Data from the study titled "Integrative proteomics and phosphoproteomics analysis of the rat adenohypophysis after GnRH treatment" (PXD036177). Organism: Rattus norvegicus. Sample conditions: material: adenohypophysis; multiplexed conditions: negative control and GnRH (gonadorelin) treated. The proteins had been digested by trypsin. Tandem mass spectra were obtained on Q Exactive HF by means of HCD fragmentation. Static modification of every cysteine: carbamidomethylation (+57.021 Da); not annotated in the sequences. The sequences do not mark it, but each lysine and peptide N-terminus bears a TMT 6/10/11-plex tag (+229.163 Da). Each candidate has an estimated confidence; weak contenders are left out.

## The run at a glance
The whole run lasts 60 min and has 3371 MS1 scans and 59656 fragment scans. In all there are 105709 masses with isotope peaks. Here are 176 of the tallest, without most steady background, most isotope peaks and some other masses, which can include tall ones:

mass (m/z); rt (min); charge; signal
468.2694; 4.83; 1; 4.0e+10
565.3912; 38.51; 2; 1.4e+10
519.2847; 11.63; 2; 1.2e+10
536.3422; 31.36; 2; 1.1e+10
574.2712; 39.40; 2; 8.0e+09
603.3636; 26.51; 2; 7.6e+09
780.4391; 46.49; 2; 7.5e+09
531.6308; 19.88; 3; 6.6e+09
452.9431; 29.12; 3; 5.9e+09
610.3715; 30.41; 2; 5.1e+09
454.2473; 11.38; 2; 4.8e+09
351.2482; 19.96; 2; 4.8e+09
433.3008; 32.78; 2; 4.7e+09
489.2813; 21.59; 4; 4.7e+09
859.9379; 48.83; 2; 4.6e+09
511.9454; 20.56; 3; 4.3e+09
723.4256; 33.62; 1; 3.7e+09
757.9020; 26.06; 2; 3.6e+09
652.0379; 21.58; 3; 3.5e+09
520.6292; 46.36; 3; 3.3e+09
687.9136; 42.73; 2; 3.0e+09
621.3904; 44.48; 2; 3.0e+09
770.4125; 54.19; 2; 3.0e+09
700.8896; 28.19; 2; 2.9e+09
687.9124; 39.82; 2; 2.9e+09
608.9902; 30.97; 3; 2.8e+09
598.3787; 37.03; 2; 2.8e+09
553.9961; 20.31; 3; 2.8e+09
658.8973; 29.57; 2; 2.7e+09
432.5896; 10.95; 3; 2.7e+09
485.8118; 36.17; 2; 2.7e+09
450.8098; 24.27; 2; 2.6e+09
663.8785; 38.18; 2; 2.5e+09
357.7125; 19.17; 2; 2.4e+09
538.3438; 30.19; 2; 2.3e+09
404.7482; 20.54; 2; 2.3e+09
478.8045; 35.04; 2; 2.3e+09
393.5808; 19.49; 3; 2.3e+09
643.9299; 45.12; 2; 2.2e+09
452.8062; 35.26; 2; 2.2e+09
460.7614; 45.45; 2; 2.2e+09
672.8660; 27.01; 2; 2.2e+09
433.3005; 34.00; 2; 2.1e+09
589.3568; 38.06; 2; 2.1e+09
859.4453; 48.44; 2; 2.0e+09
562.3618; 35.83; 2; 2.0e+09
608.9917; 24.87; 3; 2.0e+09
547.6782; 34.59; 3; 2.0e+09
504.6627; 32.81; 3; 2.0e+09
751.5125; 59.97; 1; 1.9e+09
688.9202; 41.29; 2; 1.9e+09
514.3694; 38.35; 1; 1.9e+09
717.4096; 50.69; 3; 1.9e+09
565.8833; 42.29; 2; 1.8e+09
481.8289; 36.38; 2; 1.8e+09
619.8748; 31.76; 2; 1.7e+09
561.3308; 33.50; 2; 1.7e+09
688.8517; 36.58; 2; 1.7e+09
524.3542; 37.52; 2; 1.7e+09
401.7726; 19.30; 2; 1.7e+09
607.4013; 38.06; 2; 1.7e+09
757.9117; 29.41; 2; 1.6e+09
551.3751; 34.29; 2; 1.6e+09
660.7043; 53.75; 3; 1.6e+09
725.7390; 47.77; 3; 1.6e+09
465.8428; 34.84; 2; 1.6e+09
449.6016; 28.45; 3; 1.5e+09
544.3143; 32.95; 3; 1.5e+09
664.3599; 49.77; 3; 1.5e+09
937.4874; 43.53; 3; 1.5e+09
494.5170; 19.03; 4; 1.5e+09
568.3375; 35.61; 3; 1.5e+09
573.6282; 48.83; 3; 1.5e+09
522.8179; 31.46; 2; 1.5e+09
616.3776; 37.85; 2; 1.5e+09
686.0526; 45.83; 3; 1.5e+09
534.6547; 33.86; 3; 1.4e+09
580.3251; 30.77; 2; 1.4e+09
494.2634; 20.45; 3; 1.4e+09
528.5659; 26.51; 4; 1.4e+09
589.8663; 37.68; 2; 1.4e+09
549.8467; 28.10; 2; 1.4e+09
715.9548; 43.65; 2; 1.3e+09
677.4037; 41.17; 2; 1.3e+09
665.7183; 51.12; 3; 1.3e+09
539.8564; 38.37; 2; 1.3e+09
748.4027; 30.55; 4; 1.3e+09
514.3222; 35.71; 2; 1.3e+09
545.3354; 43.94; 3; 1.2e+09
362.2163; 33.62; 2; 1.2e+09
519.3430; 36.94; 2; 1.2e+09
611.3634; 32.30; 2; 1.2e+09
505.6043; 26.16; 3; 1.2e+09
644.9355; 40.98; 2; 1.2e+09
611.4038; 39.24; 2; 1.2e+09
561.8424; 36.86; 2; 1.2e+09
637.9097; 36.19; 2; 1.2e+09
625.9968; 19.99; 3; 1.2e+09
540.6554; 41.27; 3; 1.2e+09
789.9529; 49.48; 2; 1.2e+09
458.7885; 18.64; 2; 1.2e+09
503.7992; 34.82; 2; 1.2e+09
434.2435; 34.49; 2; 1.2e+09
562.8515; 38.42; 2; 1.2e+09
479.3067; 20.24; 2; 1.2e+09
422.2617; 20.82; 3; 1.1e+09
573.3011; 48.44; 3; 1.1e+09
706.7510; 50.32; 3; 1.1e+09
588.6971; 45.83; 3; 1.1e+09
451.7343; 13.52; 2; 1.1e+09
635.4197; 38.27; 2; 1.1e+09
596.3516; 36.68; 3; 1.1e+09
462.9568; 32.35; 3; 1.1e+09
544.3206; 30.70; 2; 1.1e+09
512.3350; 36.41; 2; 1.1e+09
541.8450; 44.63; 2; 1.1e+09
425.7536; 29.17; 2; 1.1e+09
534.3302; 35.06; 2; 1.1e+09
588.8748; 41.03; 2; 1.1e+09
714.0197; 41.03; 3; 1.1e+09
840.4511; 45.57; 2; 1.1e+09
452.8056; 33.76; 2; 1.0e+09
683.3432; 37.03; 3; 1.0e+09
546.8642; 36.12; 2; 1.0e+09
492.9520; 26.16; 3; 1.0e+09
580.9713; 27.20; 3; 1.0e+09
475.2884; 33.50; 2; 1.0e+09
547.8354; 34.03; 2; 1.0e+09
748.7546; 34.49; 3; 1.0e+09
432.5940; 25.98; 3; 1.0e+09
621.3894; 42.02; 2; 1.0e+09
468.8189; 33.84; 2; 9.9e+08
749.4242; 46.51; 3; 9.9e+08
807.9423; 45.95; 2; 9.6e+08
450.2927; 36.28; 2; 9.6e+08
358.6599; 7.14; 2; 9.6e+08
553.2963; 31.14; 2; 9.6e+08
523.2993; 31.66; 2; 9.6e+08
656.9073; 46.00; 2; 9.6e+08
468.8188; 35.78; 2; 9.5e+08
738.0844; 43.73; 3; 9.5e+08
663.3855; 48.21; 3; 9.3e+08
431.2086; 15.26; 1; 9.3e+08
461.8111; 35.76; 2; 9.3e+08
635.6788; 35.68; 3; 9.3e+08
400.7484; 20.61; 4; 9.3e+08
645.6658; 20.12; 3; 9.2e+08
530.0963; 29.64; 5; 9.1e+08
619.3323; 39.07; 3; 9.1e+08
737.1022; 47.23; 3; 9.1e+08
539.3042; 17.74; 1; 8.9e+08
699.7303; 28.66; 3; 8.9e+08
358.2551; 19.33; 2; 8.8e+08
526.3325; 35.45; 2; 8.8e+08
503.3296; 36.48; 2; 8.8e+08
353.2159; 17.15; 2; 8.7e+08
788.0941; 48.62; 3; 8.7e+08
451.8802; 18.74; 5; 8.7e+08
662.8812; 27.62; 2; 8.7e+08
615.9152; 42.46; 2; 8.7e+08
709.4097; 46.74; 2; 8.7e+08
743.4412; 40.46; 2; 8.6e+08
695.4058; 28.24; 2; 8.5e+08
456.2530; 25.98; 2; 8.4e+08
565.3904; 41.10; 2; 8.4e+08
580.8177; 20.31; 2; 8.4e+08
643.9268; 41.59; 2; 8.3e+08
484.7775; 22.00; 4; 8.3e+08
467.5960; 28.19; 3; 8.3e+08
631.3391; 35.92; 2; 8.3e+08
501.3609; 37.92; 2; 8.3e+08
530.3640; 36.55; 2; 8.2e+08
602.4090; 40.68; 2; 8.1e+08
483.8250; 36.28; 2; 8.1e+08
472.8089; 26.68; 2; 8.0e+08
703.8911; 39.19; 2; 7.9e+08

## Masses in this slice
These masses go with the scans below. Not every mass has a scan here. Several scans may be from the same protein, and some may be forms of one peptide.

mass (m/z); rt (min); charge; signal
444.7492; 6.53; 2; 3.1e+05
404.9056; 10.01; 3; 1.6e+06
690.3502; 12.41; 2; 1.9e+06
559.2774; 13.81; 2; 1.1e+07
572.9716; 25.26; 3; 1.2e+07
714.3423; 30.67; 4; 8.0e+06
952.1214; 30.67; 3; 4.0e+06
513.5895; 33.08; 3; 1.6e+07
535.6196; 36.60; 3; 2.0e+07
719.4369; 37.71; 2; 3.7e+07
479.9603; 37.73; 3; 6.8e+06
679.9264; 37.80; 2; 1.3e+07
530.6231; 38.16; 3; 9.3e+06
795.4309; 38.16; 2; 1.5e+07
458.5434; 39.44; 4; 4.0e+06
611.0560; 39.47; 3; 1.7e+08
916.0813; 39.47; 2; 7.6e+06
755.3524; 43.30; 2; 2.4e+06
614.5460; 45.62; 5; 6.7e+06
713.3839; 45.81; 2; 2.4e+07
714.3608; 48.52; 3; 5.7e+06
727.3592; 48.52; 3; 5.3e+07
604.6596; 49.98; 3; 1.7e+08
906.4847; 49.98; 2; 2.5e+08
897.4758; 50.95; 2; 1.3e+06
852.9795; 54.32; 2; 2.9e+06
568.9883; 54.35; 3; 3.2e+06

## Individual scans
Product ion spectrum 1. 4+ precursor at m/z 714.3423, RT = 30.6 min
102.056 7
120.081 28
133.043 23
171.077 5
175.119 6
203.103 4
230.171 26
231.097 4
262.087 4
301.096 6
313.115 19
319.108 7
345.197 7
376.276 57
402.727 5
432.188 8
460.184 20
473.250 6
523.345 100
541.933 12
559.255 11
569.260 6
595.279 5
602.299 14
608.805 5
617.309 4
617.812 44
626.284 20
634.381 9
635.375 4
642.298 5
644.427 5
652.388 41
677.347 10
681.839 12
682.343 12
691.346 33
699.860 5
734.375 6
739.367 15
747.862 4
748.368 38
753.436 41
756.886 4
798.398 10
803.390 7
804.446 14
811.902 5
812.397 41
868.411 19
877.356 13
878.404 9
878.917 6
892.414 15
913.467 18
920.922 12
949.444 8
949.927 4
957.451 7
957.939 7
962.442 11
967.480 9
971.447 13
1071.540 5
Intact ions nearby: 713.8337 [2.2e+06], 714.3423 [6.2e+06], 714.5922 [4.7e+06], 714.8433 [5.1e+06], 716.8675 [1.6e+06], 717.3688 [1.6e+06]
Proposed peptides:
1. DQECDKFNQCGTCTEFK: confident
Protein: Cathepsin Z (Ctsz, Q9R1T3)
Peaks accounted for: immonium E = 102.056 | immonium F = 120.081 | immonium C(cam) = 133.043 | internal-TE-CO = 203.103 | intact tag = 230.171 | internal-TE = 231.097 | internal-TC = 262.087 | internal-CGT-H2O = 301.096 | internal-CGT = 319.108 | b1 = 345.197 | y1 = 376.276 | y2 = 523.345 | b3 = 602.299 | b6-H2O²⁺ = 608.805 | b6²⁺ = 617.812 | y3-H2O = 634.381 | y3 = 652.388 | b7-H2O²⁺ = 682.343 | b7²⁺ = 691.346 | b8-H2O²⁺ = 739.367 | b8²⁺ = 748.368 | y4 = 753.436 | b9-H2O²⁺ = 803.390 | b9²⁺ = 812.397 | b5 = 877.356 | b10²⁺ = 892.414 | y5 = 913.467 | b11²⁺ = 920.922 | b12-H2O²⁺ = 962.442 | b12²⁺ = 971.447 | y7 = 1071.540

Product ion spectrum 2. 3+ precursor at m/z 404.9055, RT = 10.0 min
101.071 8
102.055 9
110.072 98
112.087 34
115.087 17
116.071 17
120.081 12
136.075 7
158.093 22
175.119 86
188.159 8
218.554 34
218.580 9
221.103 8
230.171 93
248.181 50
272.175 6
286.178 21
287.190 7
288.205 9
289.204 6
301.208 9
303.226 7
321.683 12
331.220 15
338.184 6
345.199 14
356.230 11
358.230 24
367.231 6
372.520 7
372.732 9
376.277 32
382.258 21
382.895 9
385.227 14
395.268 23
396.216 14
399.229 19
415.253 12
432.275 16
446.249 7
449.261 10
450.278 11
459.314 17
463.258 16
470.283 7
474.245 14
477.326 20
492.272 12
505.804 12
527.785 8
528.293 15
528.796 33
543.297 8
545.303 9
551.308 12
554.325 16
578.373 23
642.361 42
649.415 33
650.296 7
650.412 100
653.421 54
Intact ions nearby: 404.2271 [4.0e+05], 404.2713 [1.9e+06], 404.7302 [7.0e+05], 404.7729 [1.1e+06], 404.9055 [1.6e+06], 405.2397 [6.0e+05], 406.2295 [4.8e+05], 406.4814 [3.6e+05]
Proposed peptides:
1. AGGRPEQLR: confident
Protein: Polypeptide N-acetylgalactosaminyltransferase (Galnt16, F1LQN1)
Peaks accounted for: immonium Q = 101.071 | immonium E = 102.055 | immonium R-NH3 = 112.087 | y1-NH3 = 158.093 | y1 = 175.119 | intact tag = 230.171 | b4²⁺ = 286.178 | y2 = 288.205 | b1 = 301.208 | y5²⁺ = 321.683 | b2 = 358.230 | b6²⁺ = 399.229 | b3 = 415.253 | b7²⁺ = 463.258 | y4 = 545.303 | b4-NH3 = 554.325 | y5 = 642.361

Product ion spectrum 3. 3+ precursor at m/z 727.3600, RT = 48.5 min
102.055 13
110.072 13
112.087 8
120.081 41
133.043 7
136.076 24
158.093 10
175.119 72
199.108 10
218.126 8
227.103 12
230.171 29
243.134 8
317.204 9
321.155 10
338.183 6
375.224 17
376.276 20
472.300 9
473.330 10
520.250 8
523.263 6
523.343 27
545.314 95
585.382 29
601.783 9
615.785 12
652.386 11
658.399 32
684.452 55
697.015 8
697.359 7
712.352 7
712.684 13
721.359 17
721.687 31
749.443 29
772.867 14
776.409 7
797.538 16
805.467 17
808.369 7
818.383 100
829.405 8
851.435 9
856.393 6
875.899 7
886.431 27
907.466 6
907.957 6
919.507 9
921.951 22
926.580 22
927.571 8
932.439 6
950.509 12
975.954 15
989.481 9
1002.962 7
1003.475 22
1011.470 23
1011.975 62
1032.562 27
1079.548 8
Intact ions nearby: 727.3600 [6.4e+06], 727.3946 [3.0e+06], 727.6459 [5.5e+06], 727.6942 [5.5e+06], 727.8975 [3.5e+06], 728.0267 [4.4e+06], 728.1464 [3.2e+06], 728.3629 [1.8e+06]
Proposed peptides:
1. SLDLFNCEVTNLNAYR with a sodium ion in place of a proton (+21.982 Da); the site is not settled: probable
Protein: Acidic leucine-rich nuclear phosphoprotein 32 family member A (Anp32a, P49911)
Peaks accounted for: immonium R-NH3 = 112.087 | immonium F = 120.081 | immonium C(cam) = 133.043 | immonium Y = 136.076 | y1-NH3 = 158.093 | y1 = 175.119 | intact tag = 230.171 | b1 = 317.204 | y2-NH3 = 321.155 | y2 = 338.183 | y4 = 523.263 | b3 = 545.314 | b4 = 658.399 | precursor-H2O³⁺ = 721.359 | precursor-NH3³⁺ = 721.687 | b5 = 805.467 | y13²⁺ = 818.383 | y7 = 851.435 | y14²⁺ = 875.899 | b6 = 919.507 | y15²⁺ = 932.439 | y8 = 950.509 | b7 = 1079.548

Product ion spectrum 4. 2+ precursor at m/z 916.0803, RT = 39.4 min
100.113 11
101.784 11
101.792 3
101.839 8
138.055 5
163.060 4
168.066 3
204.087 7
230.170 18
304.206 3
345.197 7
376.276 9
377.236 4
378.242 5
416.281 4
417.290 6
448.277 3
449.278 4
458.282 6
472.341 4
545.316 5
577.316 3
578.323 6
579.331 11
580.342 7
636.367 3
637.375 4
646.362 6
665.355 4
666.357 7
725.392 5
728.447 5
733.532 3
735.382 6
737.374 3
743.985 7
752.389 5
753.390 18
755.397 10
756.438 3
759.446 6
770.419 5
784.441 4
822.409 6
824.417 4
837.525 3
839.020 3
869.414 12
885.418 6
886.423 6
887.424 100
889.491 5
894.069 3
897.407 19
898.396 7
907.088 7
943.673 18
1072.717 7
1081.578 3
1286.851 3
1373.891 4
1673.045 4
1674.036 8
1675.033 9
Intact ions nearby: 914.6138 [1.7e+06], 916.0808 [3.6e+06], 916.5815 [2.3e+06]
Proposed peptides:
1. DLSTIEPLKK: confident
Protein: Acidic leucine-rich nuclear phosphoprotein 32 family member A (Anp32a, P49911)
Peaks accounted for: intact tag = 230.170 | b1 = 345.197 | y1 = 376.276 | b2 = 458.282 | b3 = 545.316 | b4 = 646.362 | b9²⁺ = 728.447 | y2 = 733.532 | y9²⁺ = 743.985 | b5 = 759.446 | y4 = 943.673 | y5 = 1072.717 | y7 = 1286.851 | y8 = 1373.891

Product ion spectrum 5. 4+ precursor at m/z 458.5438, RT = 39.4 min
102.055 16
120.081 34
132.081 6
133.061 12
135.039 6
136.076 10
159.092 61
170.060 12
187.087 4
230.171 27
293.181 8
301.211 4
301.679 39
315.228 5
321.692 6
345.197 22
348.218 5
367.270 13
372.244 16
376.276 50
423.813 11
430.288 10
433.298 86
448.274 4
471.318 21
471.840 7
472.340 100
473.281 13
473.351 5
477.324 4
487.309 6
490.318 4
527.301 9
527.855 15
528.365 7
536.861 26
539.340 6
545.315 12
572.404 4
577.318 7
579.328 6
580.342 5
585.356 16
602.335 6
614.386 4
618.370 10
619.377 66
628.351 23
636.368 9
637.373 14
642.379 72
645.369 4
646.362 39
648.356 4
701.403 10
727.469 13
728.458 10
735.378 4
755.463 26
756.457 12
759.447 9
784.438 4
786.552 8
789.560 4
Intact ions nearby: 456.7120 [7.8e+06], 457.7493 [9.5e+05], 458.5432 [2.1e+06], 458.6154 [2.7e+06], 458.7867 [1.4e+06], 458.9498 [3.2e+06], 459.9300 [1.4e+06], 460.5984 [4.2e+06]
The same neutral mass as scan 4, at another charge and at about the same time. The peaks in common include scan 4's b1, b3, b4, b5 and y1.
Proposed peptides:
1. DLSTIEPLKK: confident
Protein: Acidic leucine-rich nuclear phosphoprotein 32 family member A (Anp32a, P49911)
Peaks accounted for: immonium E = 102.055 | intact tag = 230.171 | y4³⁺ = 315.228 | b1 = 345.197 | y2²⁺ = 367.270 | y1 = 376.276 | y3²⁺ = 423.813 | a2 = 430.288 | y4²⁺ = 472.340 | b3-H2O = 527.301 | y5-H2O²⁺ = 527.855 | y5²⁺ = 536.861 | b3 = 545.315 | a4 = 618.370 | b4-H2O = 628.351 | b4 = 646.362 | b5 = 759.447

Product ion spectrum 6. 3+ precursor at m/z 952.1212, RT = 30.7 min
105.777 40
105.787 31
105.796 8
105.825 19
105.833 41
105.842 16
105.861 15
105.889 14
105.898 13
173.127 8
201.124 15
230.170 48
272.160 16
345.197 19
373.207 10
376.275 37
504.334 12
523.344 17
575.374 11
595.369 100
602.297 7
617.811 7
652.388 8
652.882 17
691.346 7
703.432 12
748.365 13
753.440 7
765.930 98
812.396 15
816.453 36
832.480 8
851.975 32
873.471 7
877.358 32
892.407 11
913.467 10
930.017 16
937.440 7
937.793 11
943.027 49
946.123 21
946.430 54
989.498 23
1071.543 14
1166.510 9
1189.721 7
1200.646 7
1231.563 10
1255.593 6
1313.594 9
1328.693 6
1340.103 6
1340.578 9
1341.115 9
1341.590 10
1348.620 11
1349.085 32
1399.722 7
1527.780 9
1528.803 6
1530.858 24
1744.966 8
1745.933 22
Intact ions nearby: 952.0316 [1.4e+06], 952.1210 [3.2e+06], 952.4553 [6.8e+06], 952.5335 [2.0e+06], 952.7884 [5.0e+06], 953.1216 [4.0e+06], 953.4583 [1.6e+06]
Same neutral mass as scan 1, at another charge and at about the same time. Shared peaks include that scan's b9²⁺, b10²⁺, y1, y2, y3, y4, y5 and y7.
Proposed peptides:
1. DQECDKFNQCGTCTEFK: confident
Protein: Cathepsin Z (Ctsz, Q9R1T3)
Peaks accounted for: intact tag = 230.170 | b1 = 345.197 | y1 = 376.275 | y2 = 523.344 | b3 = 602.297 | b6²⁺ = 617.811 | y3 = 652.388 | b7²⁺ = 691.346 | b8²⁺ = 748.365 | y4 = 753.440 | b9²⁺ = 812.396 | b5 = 877.358 | b10²⁺ = 892.407 | y5 = 913.467 | precursor-H2O³⁺ = 946.123 | precursor-NH3³⁺ = 946.430 | y12²⁺ = 989.498 | y7 = 1071.543 | b15²⁺ = 1166.510 | y8 = 1231.563 | y16²⁺ = 1255.593

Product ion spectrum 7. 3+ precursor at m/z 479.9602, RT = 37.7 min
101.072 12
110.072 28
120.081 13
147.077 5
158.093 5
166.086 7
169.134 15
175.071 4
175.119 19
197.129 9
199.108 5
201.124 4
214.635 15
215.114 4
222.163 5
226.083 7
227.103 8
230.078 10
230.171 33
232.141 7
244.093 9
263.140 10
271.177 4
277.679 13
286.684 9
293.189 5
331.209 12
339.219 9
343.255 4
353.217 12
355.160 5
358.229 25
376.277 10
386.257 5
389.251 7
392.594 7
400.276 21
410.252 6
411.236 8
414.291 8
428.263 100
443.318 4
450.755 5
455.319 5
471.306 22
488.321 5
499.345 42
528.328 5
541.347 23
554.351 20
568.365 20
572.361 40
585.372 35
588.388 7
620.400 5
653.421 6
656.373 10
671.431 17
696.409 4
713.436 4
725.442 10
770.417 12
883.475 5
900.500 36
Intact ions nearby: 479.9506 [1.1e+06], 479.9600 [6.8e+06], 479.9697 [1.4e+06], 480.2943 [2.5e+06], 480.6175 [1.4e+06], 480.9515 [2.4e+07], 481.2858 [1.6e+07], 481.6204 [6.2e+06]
Proposed peptides:
1. GLVPEQPVTLR: confident
Protein: Acyl-coenzyme A thioesterase 1 (Acot1, O88267)
Peaks accounted for: immonium Q = 101.072 | y1-NH3 = 158.093 | y1 = 175.119 | intact tag = 230.171 | y2-NH3 = 271.177 | y5²⁺ = 293.189 | y3 = 389.251 | b2 = 400.276 | y4 = 488.321 | b3 = 499.345 | y5 = 585.372 | y6-NH3 = 696.409 | y6 = 713.436 | b5 = 725.442

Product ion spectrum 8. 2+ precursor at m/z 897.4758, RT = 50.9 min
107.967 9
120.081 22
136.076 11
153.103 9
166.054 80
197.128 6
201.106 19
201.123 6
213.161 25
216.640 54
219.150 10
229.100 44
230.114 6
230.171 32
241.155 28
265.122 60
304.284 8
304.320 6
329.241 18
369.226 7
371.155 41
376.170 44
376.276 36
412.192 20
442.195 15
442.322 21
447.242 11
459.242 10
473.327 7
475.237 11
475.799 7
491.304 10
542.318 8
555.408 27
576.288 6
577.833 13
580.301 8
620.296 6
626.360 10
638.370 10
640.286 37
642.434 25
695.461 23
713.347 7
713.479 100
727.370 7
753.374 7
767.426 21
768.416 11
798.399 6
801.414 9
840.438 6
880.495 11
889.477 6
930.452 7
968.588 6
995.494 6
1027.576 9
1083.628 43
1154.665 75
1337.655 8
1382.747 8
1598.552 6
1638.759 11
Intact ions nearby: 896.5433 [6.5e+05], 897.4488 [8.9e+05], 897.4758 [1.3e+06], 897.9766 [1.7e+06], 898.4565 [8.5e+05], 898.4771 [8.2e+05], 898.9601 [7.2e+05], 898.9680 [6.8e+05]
Proposed peptides:
1. VIISAPSADAPMFVM[+15.9949]: confident
Protein: Glyceraldehyde-3-phosphate dehydrogenase (Gapdh, P04797)
Peaks accounted for: immonium F = 120.081 | y1 = 166.054 | internal-PM-CO = 201.106 | y2-CH4SO = 201.123 | internal-PM = 229.100 | intact tag = 230.171 | y2 = 265.122 | b1 = 329.241 | internal-PSAD = 371.155 | internal-PMF = 376.170 | y3 = 412.192 | internal-PSADA = 442.195 | b2 = 442.322 | internal-PMFV = 475.237 | b3 = 555.408 | y5-CH4SO = 576.288 | y5 = 640.286 | b4 = 642.434 | b5-H2O = 695.461 | b5 = 713.479 | b8 = 968.588 | b9 = 1083.628 | b10 = 1154.665 | b12 = 1382.747

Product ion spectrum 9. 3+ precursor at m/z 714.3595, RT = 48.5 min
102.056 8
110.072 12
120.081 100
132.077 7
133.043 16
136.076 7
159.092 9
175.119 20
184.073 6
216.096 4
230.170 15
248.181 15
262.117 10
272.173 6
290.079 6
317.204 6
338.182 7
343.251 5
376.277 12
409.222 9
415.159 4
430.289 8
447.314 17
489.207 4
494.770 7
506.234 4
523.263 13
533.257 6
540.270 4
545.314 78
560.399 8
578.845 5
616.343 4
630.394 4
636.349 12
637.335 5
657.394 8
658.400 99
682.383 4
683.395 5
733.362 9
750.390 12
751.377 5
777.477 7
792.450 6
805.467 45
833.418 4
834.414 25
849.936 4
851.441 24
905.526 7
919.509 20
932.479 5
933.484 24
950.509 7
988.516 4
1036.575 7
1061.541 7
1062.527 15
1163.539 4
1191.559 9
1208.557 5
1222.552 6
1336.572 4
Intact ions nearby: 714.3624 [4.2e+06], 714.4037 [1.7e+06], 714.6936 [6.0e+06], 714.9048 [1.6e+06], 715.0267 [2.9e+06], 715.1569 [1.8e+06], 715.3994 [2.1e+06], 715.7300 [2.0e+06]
Proposed peptides: unknown

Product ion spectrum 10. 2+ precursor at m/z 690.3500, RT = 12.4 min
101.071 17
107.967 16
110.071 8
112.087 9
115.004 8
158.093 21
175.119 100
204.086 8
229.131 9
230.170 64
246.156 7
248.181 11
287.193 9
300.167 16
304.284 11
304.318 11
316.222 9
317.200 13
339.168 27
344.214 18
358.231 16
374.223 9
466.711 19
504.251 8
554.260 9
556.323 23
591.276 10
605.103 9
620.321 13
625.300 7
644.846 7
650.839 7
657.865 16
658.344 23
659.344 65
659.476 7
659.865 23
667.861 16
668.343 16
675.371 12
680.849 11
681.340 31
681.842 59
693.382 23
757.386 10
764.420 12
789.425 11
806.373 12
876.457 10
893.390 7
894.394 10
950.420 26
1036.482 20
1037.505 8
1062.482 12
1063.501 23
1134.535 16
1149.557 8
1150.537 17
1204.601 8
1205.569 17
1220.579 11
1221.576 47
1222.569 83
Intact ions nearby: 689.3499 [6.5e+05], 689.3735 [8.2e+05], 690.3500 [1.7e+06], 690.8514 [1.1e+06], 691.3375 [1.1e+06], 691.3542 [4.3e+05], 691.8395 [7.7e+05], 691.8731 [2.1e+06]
Proposed peptides:
1. NCSNTSGLAAR: confident
Protein: [histone H3]-trimethyl-L-lysine(27) demethylase (Kdm6a, A0A8I6A5T3)
Peaks accounted for: immonium R-NH3 = 112.087 | y1-NH3 = 158.093 | y1 = 175.119 | y2-NH3 = 229.131 | intact tag = 230.170 | y2 = 246.156 | y3-NH3 = 300.167 | a1 = 316.222 | b1 = 344.214 | b2 = 504.251 | y6-H2O = 556.323 | b3 = 591.276 | y7-NH3 = 658.344 | y7 = 675.371 | precursor-H2O²⁺ = 681.340 | precursor-NH3²⁺ = 681.842 | y8 = 789.425 | b5 = 806.373 | y9 = 876.457 | b6 = 893.390 | b7 = 950.420 | y10 = 1036.482 | b8 = 1063.501 | b9 = 1134.535 | b10 = 1205.569

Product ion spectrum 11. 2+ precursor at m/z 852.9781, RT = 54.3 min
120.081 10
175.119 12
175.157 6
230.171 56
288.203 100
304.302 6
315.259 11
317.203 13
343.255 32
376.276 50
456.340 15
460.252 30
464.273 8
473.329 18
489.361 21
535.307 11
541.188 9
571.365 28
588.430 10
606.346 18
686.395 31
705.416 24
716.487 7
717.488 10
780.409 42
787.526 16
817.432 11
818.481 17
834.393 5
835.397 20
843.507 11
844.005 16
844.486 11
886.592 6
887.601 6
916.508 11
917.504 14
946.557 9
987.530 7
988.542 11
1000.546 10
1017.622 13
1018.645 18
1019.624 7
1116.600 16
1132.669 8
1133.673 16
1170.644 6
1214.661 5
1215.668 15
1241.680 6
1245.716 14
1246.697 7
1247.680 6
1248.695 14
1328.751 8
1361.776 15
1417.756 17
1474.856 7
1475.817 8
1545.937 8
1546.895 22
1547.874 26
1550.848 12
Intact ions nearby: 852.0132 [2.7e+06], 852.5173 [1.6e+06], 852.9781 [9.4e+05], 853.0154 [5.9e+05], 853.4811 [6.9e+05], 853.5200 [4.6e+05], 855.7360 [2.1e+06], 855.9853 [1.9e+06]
Proposed peptides:
1. SFAAVIQALDGDIR: confident
Protein: Squalene synthase (Fdft1, Q02769)
Peaks accounted for: immonium F = 120.081 | y1 = 175.119 | intact tag = 230.171 | y2 = 288.203 | b1 = 317.203 | y4 = 460.252 | b2 = 464.273 | b3 = 535.307 | b4 = 606.346 | b5 = 705.416 | b7 = 946.557 | y9 = 1000.546 | y11 = 1170.644 | y12 = 1241.680 | b10 = 1245.716 | b12 = 1417.756
Probable co-eluting peptide: LIDDMVAQVLK, 2+, precursor 852.01. Ions: y1 = 376.276 | b2 = 456.340 | y2 = 489.361 | b3 = 571.365 | y3 = 588.430 | b4 = 686.395 | y4 = 716.487 | y5 = 787.526 | b5 = 817.432 | y6 = 886.592 | b6 = 916.508 | y8 = 1132.669 | b9 = 1214.661

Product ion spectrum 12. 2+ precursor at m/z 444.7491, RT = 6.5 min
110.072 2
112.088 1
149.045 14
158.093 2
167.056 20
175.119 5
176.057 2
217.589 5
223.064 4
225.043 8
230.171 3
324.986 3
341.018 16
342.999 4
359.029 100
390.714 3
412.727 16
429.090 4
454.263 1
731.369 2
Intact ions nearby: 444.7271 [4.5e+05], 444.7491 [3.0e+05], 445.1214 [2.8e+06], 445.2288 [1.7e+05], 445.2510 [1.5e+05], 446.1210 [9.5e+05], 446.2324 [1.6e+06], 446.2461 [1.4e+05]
Proposed peptides: no confident match

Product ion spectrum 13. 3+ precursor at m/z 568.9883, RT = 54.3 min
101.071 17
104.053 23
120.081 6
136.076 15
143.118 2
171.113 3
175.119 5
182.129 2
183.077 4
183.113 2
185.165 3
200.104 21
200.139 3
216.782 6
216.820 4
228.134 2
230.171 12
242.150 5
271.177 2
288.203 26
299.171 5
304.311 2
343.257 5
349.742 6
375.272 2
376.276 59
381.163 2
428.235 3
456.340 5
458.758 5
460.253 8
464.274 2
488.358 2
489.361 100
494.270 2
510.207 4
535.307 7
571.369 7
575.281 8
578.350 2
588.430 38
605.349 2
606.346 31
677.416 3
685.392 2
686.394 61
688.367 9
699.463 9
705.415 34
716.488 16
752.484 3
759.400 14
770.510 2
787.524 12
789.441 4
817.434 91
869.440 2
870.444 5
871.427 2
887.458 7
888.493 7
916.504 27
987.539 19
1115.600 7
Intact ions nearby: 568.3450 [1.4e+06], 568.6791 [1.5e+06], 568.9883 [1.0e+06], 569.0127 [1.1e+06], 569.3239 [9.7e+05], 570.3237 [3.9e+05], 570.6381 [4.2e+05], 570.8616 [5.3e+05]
Same neutral mass as scan 11, in a different charge state and at about the same time. The peaks in common include scan 11's b2, b3, b4, b5, y1, y2 and y4.
Proposed peptides:
1. SFAAVIQALDGDIR: confident
Protein: Squalene synthase (Fdft1, Q02769)
Peaks accounted for: immonium Q = 101.071 | immonium F = 120.081 | y1 = 175.119 | intact tag = 230.171 | internal-AAV = 242.150 | y2-NH3 = 271.177 | y2 = 288.203 | y4 = 460.253 | b2 = 464.274 | b3 = 535.307 | y5 = 575.281 | a4 = 578.350 | b4 = 606.346 | a5 = 677.416 | y6 = 688.367 | b5 = 705.415 | y7 = 759.400 | y8-H2O = 869.440 | y8-NH3 = 870.444 | y8 = 887.458
Probable co-eluting peptide: LIDDMVAQVLK, 3+, precursor 568.35. Ions: y1 = 376.276 | b2 = 456.340 | y2 = 489.361 | b3 = 571.369 | y3 = 588.430 | b4 = 686.394 | y4 = 716.488 | y5 = 787.524 | b5 = 817.434 | b6 = 916.504 | b7 = 987.539 | b8 = 1115.600

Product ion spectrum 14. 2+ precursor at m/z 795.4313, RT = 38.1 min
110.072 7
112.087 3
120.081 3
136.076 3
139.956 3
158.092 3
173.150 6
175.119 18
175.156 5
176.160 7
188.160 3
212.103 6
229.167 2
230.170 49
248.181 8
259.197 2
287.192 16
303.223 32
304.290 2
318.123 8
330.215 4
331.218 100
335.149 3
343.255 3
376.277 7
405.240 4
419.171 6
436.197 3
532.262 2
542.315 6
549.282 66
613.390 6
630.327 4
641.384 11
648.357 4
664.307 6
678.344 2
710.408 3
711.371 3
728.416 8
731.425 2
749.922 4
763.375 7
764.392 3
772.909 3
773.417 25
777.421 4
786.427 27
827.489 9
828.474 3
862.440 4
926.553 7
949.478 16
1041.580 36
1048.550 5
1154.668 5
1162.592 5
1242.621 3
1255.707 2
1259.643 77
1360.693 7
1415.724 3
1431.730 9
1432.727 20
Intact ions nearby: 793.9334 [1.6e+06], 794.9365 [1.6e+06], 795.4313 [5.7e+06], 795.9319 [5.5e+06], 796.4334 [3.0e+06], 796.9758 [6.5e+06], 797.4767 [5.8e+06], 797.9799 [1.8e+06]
Proposed peptides:
1. TPNVSVVDLTCR: confident
Protein: Glyceraldehyde-3-phosphate dehydrogenase (Gapdh, P04797) (or a close relative)
Peaks accounted for: immonium R-NH3 = 112.087 | y1-NH3 = 158.092 | y1 = 175.119 | internal-PN = 212.103 | intact tag = 230.170 | a1 = 303.223 | y2-NH3 = 318.123 | b1 = 331.218 | y2 = 335.149 | y3-NH3 = 419.171 | y3 = 436.197 | y4-NH3 = 532.262 | b3 = 542.315 | y4 = 549.282 | a4 = 613.390 | y11²⁺ = 630.327 | b4 = 641.384 | y5 = 664.307 | b5-H2O = 710.408 | b5 = 728.416 | y6 = 763.375 | precursor-H2O²⁺ = 786.427 | b6 = 827.489 | y7 = 862.440 | b7 = 926.553 | y8 = 949.478 | b8 = 1041.580 | y9 = 1048.550 | b9 = 1154.668 | y10 = 1162.592 | y11-NH3 = 1242.621 | b10 = 1255.707 | y11 = 1259.643 | b11 = 1415.724

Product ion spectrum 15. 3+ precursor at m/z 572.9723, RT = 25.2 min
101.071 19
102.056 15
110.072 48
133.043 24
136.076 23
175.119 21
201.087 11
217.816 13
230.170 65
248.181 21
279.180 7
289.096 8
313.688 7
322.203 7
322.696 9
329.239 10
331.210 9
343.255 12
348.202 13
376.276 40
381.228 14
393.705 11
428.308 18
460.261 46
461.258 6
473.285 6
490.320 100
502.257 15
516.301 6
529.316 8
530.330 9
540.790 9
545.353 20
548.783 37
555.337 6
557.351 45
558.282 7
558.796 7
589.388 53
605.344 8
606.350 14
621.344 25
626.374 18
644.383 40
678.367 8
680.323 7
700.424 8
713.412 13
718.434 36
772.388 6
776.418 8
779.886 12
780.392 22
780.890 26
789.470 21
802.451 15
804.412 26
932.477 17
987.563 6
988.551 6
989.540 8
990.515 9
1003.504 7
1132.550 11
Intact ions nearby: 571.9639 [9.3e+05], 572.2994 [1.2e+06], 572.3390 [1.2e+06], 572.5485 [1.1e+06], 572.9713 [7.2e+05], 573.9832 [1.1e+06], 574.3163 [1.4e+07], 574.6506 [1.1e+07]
Proposed peptides:
1. YLDGYDRDNK: confident
Protein: Acidic leucine-rich nuclear phosphoprotein 32 family member A (Anp32a, P49911)
Peaks accounted for: immonium Y = 136.076 | intact tag = 230.170 | y1 = 376.276 | y4²⁺ = 381.228 | y2 = 490.320 | y7²⁺ = 548.783 | y3 = 605.344 | b3 = 621.344 | b4 = 678.367

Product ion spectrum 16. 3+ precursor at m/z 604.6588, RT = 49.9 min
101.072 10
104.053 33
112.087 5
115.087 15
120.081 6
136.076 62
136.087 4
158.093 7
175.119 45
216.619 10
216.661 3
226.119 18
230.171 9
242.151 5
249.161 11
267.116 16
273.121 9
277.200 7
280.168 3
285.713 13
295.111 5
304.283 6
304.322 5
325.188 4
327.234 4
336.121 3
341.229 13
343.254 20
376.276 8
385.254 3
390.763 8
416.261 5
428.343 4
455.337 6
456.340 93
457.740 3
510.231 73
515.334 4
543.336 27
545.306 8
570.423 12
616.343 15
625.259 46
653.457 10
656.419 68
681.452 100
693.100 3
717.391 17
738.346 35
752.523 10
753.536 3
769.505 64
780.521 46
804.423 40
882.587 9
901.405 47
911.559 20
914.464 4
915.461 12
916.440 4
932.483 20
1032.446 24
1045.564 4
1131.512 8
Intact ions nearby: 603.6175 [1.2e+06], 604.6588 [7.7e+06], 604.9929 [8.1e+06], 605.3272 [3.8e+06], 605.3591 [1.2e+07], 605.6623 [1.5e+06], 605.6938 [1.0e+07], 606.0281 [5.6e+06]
Proposed peptides:
1. LLPQVMYLDGYDR: confident
Protein: Acidic leucine-rich nuclear phosphoprotein 32 family member A (Anp32a, P49911)
Peaks accounted for: immonium Q = 101.072 | immonium M = 104.053 | immonium R-NH3 = 112.087 | immonium Y = 136.076 | y1-NH3 = 158.093 | y1 = 175.119 | internal-PQ = 226.119 | intact tag = 230.171 | internal-MY-CO = 267.116 | y2-NH3 = 273.121 | internal-MY = 295.111 | internal-PQV = 325.188 | internal-DGY = 336.121 | b1 = 343.254 | a2 = 428.343 | b2 = 456.340 | y4 = 510.231 | y5 = 625.259 | a4 = 653.457 | b4 = 681.452 | y6 = 738.346 | a5 = 752.523 | b5 = 780.521 | y7 = 901.405 | b6 = 911.559 | y8 = 1032.446 | y9 = 1131.512
Probable co-eluting peptide: AELLLLQSTAEQLR, 3+, precursor 605.36. Ions: y3 = 416.261 | b3 = 543.336 | y4 = 545.306 | y5 = 616.343 | b4 = 656.419 | y6 = 717.391 | b5 = 769.505 | y7 = 804.423 | b6 = 882.587 | y8 = 932.483 | y9 = 1045.564

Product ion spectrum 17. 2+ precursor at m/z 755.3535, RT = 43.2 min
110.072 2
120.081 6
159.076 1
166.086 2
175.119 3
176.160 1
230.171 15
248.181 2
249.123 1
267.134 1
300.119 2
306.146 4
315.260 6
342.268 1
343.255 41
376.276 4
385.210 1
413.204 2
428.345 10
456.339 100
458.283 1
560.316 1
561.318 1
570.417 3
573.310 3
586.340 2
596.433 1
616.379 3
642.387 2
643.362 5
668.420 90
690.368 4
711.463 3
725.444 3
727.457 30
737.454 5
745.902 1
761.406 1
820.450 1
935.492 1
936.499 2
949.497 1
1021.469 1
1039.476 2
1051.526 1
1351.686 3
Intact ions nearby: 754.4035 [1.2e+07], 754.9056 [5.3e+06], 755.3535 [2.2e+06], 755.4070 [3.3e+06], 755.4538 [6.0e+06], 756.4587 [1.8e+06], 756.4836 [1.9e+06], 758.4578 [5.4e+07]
Proposed peptides: no confident match

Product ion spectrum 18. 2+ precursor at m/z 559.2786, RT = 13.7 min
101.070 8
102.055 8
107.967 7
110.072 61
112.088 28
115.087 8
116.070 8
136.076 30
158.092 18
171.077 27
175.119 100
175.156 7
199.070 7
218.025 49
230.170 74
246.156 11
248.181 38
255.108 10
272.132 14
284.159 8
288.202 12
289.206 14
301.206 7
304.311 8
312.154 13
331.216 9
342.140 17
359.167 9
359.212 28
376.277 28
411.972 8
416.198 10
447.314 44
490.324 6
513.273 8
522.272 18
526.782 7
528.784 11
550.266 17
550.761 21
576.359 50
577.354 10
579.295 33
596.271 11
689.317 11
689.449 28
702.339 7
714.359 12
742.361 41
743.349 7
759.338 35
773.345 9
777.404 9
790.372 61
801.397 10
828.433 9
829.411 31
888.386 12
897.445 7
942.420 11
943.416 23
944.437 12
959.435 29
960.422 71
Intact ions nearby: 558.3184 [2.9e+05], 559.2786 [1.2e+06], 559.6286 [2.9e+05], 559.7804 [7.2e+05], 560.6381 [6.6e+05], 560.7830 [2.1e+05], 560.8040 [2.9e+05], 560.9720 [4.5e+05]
Proposed peptides:
1. EYGYSNR: probable
Protein: Glyceraldehyde-3-phosphate dehydrogenase (Gapdh, P04797)
Peaks accounted for: immonium E = 102.055 | immonium R-NH3 = 112.088 | immonium Y = 136.076 | y1-NH3 = 158.092 | y1 = 175.119 | intact tag = 230.170 | y2-NH3 = 272.132 | a1 = 331.216 | y3-NH3 = 359.167 | b1 = 359.212 | b2 = 522.272 | precursor-H2O²⁺ = 550.266 | precursor-NH3²⁺ = 550.761 | b3 = 579.295 | y5 = 596.271 | a4 = 714.359 | b4 = 742.361 | y6 = 759.338

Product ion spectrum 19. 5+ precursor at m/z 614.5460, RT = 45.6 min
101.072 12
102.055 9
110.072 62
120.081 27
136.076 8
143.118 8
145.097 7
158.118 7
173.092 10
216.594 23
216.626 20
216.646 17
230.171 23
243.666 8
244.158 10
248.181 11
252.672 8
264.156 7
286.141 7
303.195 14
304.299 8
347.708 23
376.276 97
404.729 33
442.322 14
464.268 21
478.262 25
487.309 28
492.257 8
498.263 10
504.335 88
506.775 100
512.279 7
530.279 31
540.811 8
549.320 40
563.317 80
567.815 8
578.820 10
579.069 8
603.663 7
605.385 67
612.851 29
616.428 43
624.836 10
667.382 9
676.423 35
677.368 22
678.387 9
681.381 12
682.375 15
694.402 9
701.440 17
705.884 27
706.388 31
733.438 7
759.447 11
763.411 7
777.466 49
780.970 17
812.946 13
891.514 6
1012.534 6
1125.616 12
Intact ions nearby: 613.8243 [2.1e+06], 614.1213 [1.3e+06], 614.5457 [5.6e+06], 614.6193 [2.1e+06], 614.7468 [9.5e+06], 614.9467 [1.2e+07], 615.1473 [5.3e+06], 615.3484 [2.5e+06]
Proposed peptides:
1. VIHEN[+0.9840]FGIVEGLMTTVHAITATQK: unlikely
2. VIHENFGIVEGLMTTVHAITATQK via the M+1 peak: unlikely
The extra dalton could be deamidation or an isotope peak.
Protein: a variant or close relative of Glyceraldehyde-3-phosphate dehydrogenase (Gapdh, P04797), if the peptide is right
Fragments explained for the leading candidate: immonium Q = 101.072 | immonium E = 102.055 | immonium H = 110.072 | immonium F = 120.081 | intact tag = 230.171 | y2-NH3²⁺ = 244.158 | y2²⁺ = 252.672 | internal-VEG = 286.141 | y3²⁺ = 303.195 | y1 = 376.276 | b2 = 442.322 | y2-NH3 = 487.309 | y2 = 504.335 | y3 = 605.385 | y4 = 676.423 | y17³⁺ = 681.381 | y5-H2O = 759.447 | y5 = 777.466

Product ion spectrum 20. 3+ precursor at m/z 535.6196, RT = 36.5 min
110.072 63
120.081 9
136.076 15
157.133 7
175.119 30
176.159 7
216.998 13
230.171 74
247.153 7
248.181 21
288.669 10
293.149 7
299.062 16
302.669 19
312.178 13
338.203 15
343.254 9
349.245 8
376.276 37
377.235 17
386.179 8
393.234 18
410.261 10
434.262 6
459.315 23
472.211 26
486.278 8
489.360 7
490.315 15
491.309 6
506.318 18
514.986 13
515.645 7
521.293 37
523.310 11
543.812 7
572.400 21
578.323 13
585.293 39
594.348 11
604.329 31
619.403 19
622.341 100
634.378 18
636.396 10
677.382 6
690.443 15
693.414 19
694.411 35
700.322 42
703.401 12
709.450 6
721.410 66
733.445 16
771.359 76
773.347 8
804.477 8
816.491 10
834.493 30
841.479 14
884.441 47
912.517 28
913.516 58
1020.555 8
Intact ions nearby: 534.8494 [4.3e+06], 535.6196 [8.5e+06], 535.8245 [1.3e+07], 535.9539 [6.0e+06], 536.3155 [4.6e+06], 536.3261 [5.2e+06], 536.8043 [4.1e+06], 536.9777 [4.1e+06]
Proposed peptides:
1. YQTVIADICHR: confident
Protein: Squalene synthase (Fdft1, Q02769)
Peaks accounted for: immonium H = 110.072 | immonium Y = 136.076 | y1 = 175.119 | intact tag = 230.171 | y4²⁺ = 293.149 | y2 = 312.178 | y6²⁺ = 386.179 | b1 = 393.234 | y3 = 472.211 | b2 = 521.293 | y4 = 585.293 | a3 = 594.348 | b3-H2O = 604.329 | b3 = 622.341 | a4 = 693.414 | y5 = 700.322 | b4-H2O = 703.401 | b4 = 721.410 | y6 = 771.359 | b5 = 834.493 | y7 = 884.441 | b7 = 1020.555

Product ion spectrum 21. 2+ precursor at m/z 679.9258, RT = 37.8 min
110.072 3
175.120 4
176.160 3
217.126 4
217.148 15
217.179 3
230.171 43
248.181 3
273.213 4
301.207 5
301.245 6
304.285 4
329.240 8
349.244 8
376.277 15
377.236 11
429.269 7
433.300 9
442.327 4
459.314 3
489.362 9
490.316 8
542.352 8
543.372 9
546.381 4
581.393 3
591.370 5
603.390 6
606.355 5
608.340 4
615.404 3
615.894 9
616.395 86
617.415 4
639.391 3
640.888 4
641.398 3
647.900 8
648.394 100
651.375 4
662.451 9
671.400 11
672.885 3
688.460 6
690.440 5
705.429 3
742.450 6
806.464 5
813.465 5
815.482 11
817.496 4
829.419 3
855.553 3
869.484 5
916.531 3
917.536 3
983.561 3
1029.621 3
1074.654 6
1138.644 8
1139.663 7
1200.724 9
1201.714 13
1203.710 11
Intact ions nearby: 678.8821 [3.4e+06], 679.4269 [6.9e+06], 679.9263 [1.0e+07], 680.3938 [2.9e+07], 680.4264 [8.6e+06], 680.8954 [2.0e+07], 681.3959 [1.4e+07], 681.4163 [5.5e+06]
Proposed peptides:
1. AQLEAALGK: probable
Protein: Vacuolar ATPase assembly protein VMA12 (Vma12, Q5BK13)
Peaks accounted for: intact tag = 230.171 | a1 = 273.213 | b1 = 301.207 | y1 = 376.277 | b2 = 429.269 | y2 = 433.300 | b3 = 542.352 | y3 = 546.381 | y4 = 617.415 | b4 = 671.400 | y5 = 688.460 | b6 = 813.465 | y6 = 817.496 | b8 = 983.561

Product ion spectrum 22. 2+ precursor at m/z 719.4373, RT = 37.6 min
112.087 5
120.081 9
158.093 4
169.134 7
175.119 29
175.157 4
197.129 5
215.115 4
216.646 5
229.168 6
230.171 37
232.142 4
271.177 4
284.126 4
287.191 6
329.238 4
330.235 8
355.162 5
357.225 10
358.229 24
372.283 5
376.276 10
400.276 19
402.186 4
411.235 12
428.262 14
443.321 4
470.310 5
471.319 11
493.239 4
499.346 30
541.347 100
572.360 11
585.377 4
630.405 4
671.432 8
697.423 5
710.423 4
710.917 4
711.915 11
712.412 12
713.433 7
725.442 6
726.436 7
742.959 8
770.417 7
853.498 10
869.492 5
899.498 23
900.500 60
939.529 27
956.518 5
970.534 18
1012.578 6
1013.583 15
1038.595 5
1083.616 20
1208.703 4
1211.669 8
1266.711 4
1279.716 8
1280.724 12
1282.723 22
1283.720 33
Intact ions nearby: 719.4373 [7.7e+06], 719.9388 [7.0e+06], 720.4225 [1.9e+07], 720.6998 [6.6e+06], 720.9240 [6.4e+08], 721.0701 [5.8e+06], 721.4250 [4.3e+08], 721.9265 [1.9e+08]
Same neutral mass as scan 7, in a different charge state and at about the same time. Recurring here: that scan's b2, b3, b5, y1, y5 and y6.
Proposed peptides:
1. GLVPEQPVTLR: confident
Protein: Acyl-coenzyme A thioesterase 1 (Acot1, O88267)
Peaks accounted for: immonium R-NH3 = 112.087 | y1-NH3 = 158.093 | y1 = 175.119 | intact tag = 230.171 | y2-NH3 = 271.177 | b1 = 287.191 | internal-PEQ = 355.162 | y6²⁺ = 357.225 | a2 = 372.283 | b2 = 400.276 | y4-H2O = 470.310 | b3 = 499.346 | y5 = 585.377 | precursor-H2O²⁺ = 710.423 | precursor-NH3²⁺ = 710.917 | y6 = 713.433 | b5 = 725.442 | b6 = 853.498 | y8 = 939.529 | y9 = 1038.595

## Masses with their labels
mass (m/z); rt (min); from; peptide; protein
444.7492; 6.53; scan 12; no label; -
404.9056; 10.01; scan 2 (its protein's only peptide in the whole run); AGGRPEQLR; Galnt16 (rests on one peptide)
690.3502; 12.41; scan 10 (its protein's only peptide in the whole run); NCSNTSGLAAR; Kdm6a (rests on one peptide)
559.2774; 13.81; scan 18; EYGYSNR; Gapdh
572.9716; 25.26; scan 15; YLDGYDRDNK; Anp32a
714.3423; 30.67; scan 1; DQECDKFNQCGTCTEFK; Ctsz
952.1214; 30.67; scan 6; DQECDKFNQCGTCTEFK; Ctsz
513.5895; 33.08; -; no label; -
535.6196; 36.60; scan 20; YQTVIADICHR; Fdft1
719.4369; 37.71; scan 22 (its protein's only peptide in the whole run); GLVPEQPVTLR; Acot1 (rests on one peptide)
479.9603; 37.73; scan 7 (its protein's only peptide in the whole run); GLVPEQPVTLR; Acot1 (rests on one peptide)
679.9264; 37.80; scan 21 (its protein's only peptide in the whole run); AQLEAALGK; Vma12 (rests on one peptide)
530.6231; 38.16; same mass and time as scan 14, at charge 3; TPNVSVVDLTCR; Gapdh (or a close relative)
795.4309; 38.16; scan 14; TPNVSVVDLTCR; Gapdh (or a close relative)
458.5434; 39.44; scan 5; DLSTIEPLKK; Anp32a
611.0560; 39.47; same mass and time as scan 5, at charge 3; DLSTIEPLKK; Anp32a
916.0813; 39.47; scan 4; DLSTIEPLKK; Anp32a
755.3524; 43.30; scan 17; no label; -
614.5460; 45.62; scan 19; VIHEN[+0.9840]FGIVEGLMTTVHAITATQK (only a guess); a variant or close relative of Gapdh, if the peptide is right
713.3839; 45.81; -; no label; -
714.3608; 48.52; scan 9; no label; -
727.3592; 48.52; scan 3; SLDLFNCEVTNLNAYR plus a sodium ion in place of a proton (+21.982 Da), site not determined; Anp32a
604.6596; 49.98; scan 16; LLPQVMYLDGYDR; Anp32a
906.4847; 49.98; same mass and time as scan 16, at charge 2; LLPQVMYLDGYDR; Anp32a
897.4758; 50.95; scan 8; VIISAPSADAPMFVM[+15.9949]; Gapdh
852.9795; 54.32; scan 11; SFAAVIQALDGDIR; Fdft1
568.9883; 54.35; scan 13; SFAAVIQALDGDIR; Fdft1

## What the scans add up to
- Scans 3, 4, 5, 15 and 16: 4 peptides of Acidic leucine-rich nuclear phosphoprotein 32 family member A (Anp32a, P49911). These scans cover residues 102-111, 117-132 and 138-153 of its 247 residues.
- Scans 8, 14 and 18: 3 peptides of Glyceraldehyde-3-phosphate dehydrogenase (Gapdh, P04797). These scans cover residues 117-131, 235-246 and 315-321 of its 333 residues. 1 of the peptides could also come from a close relative. Scan 19 may belong here too.
- Scans 11, 13 and 20: 2 peptides of Squalene synthase (Fdft1, Q02769). These scans cover residues 53-66 and 139-149 of its 416 residues.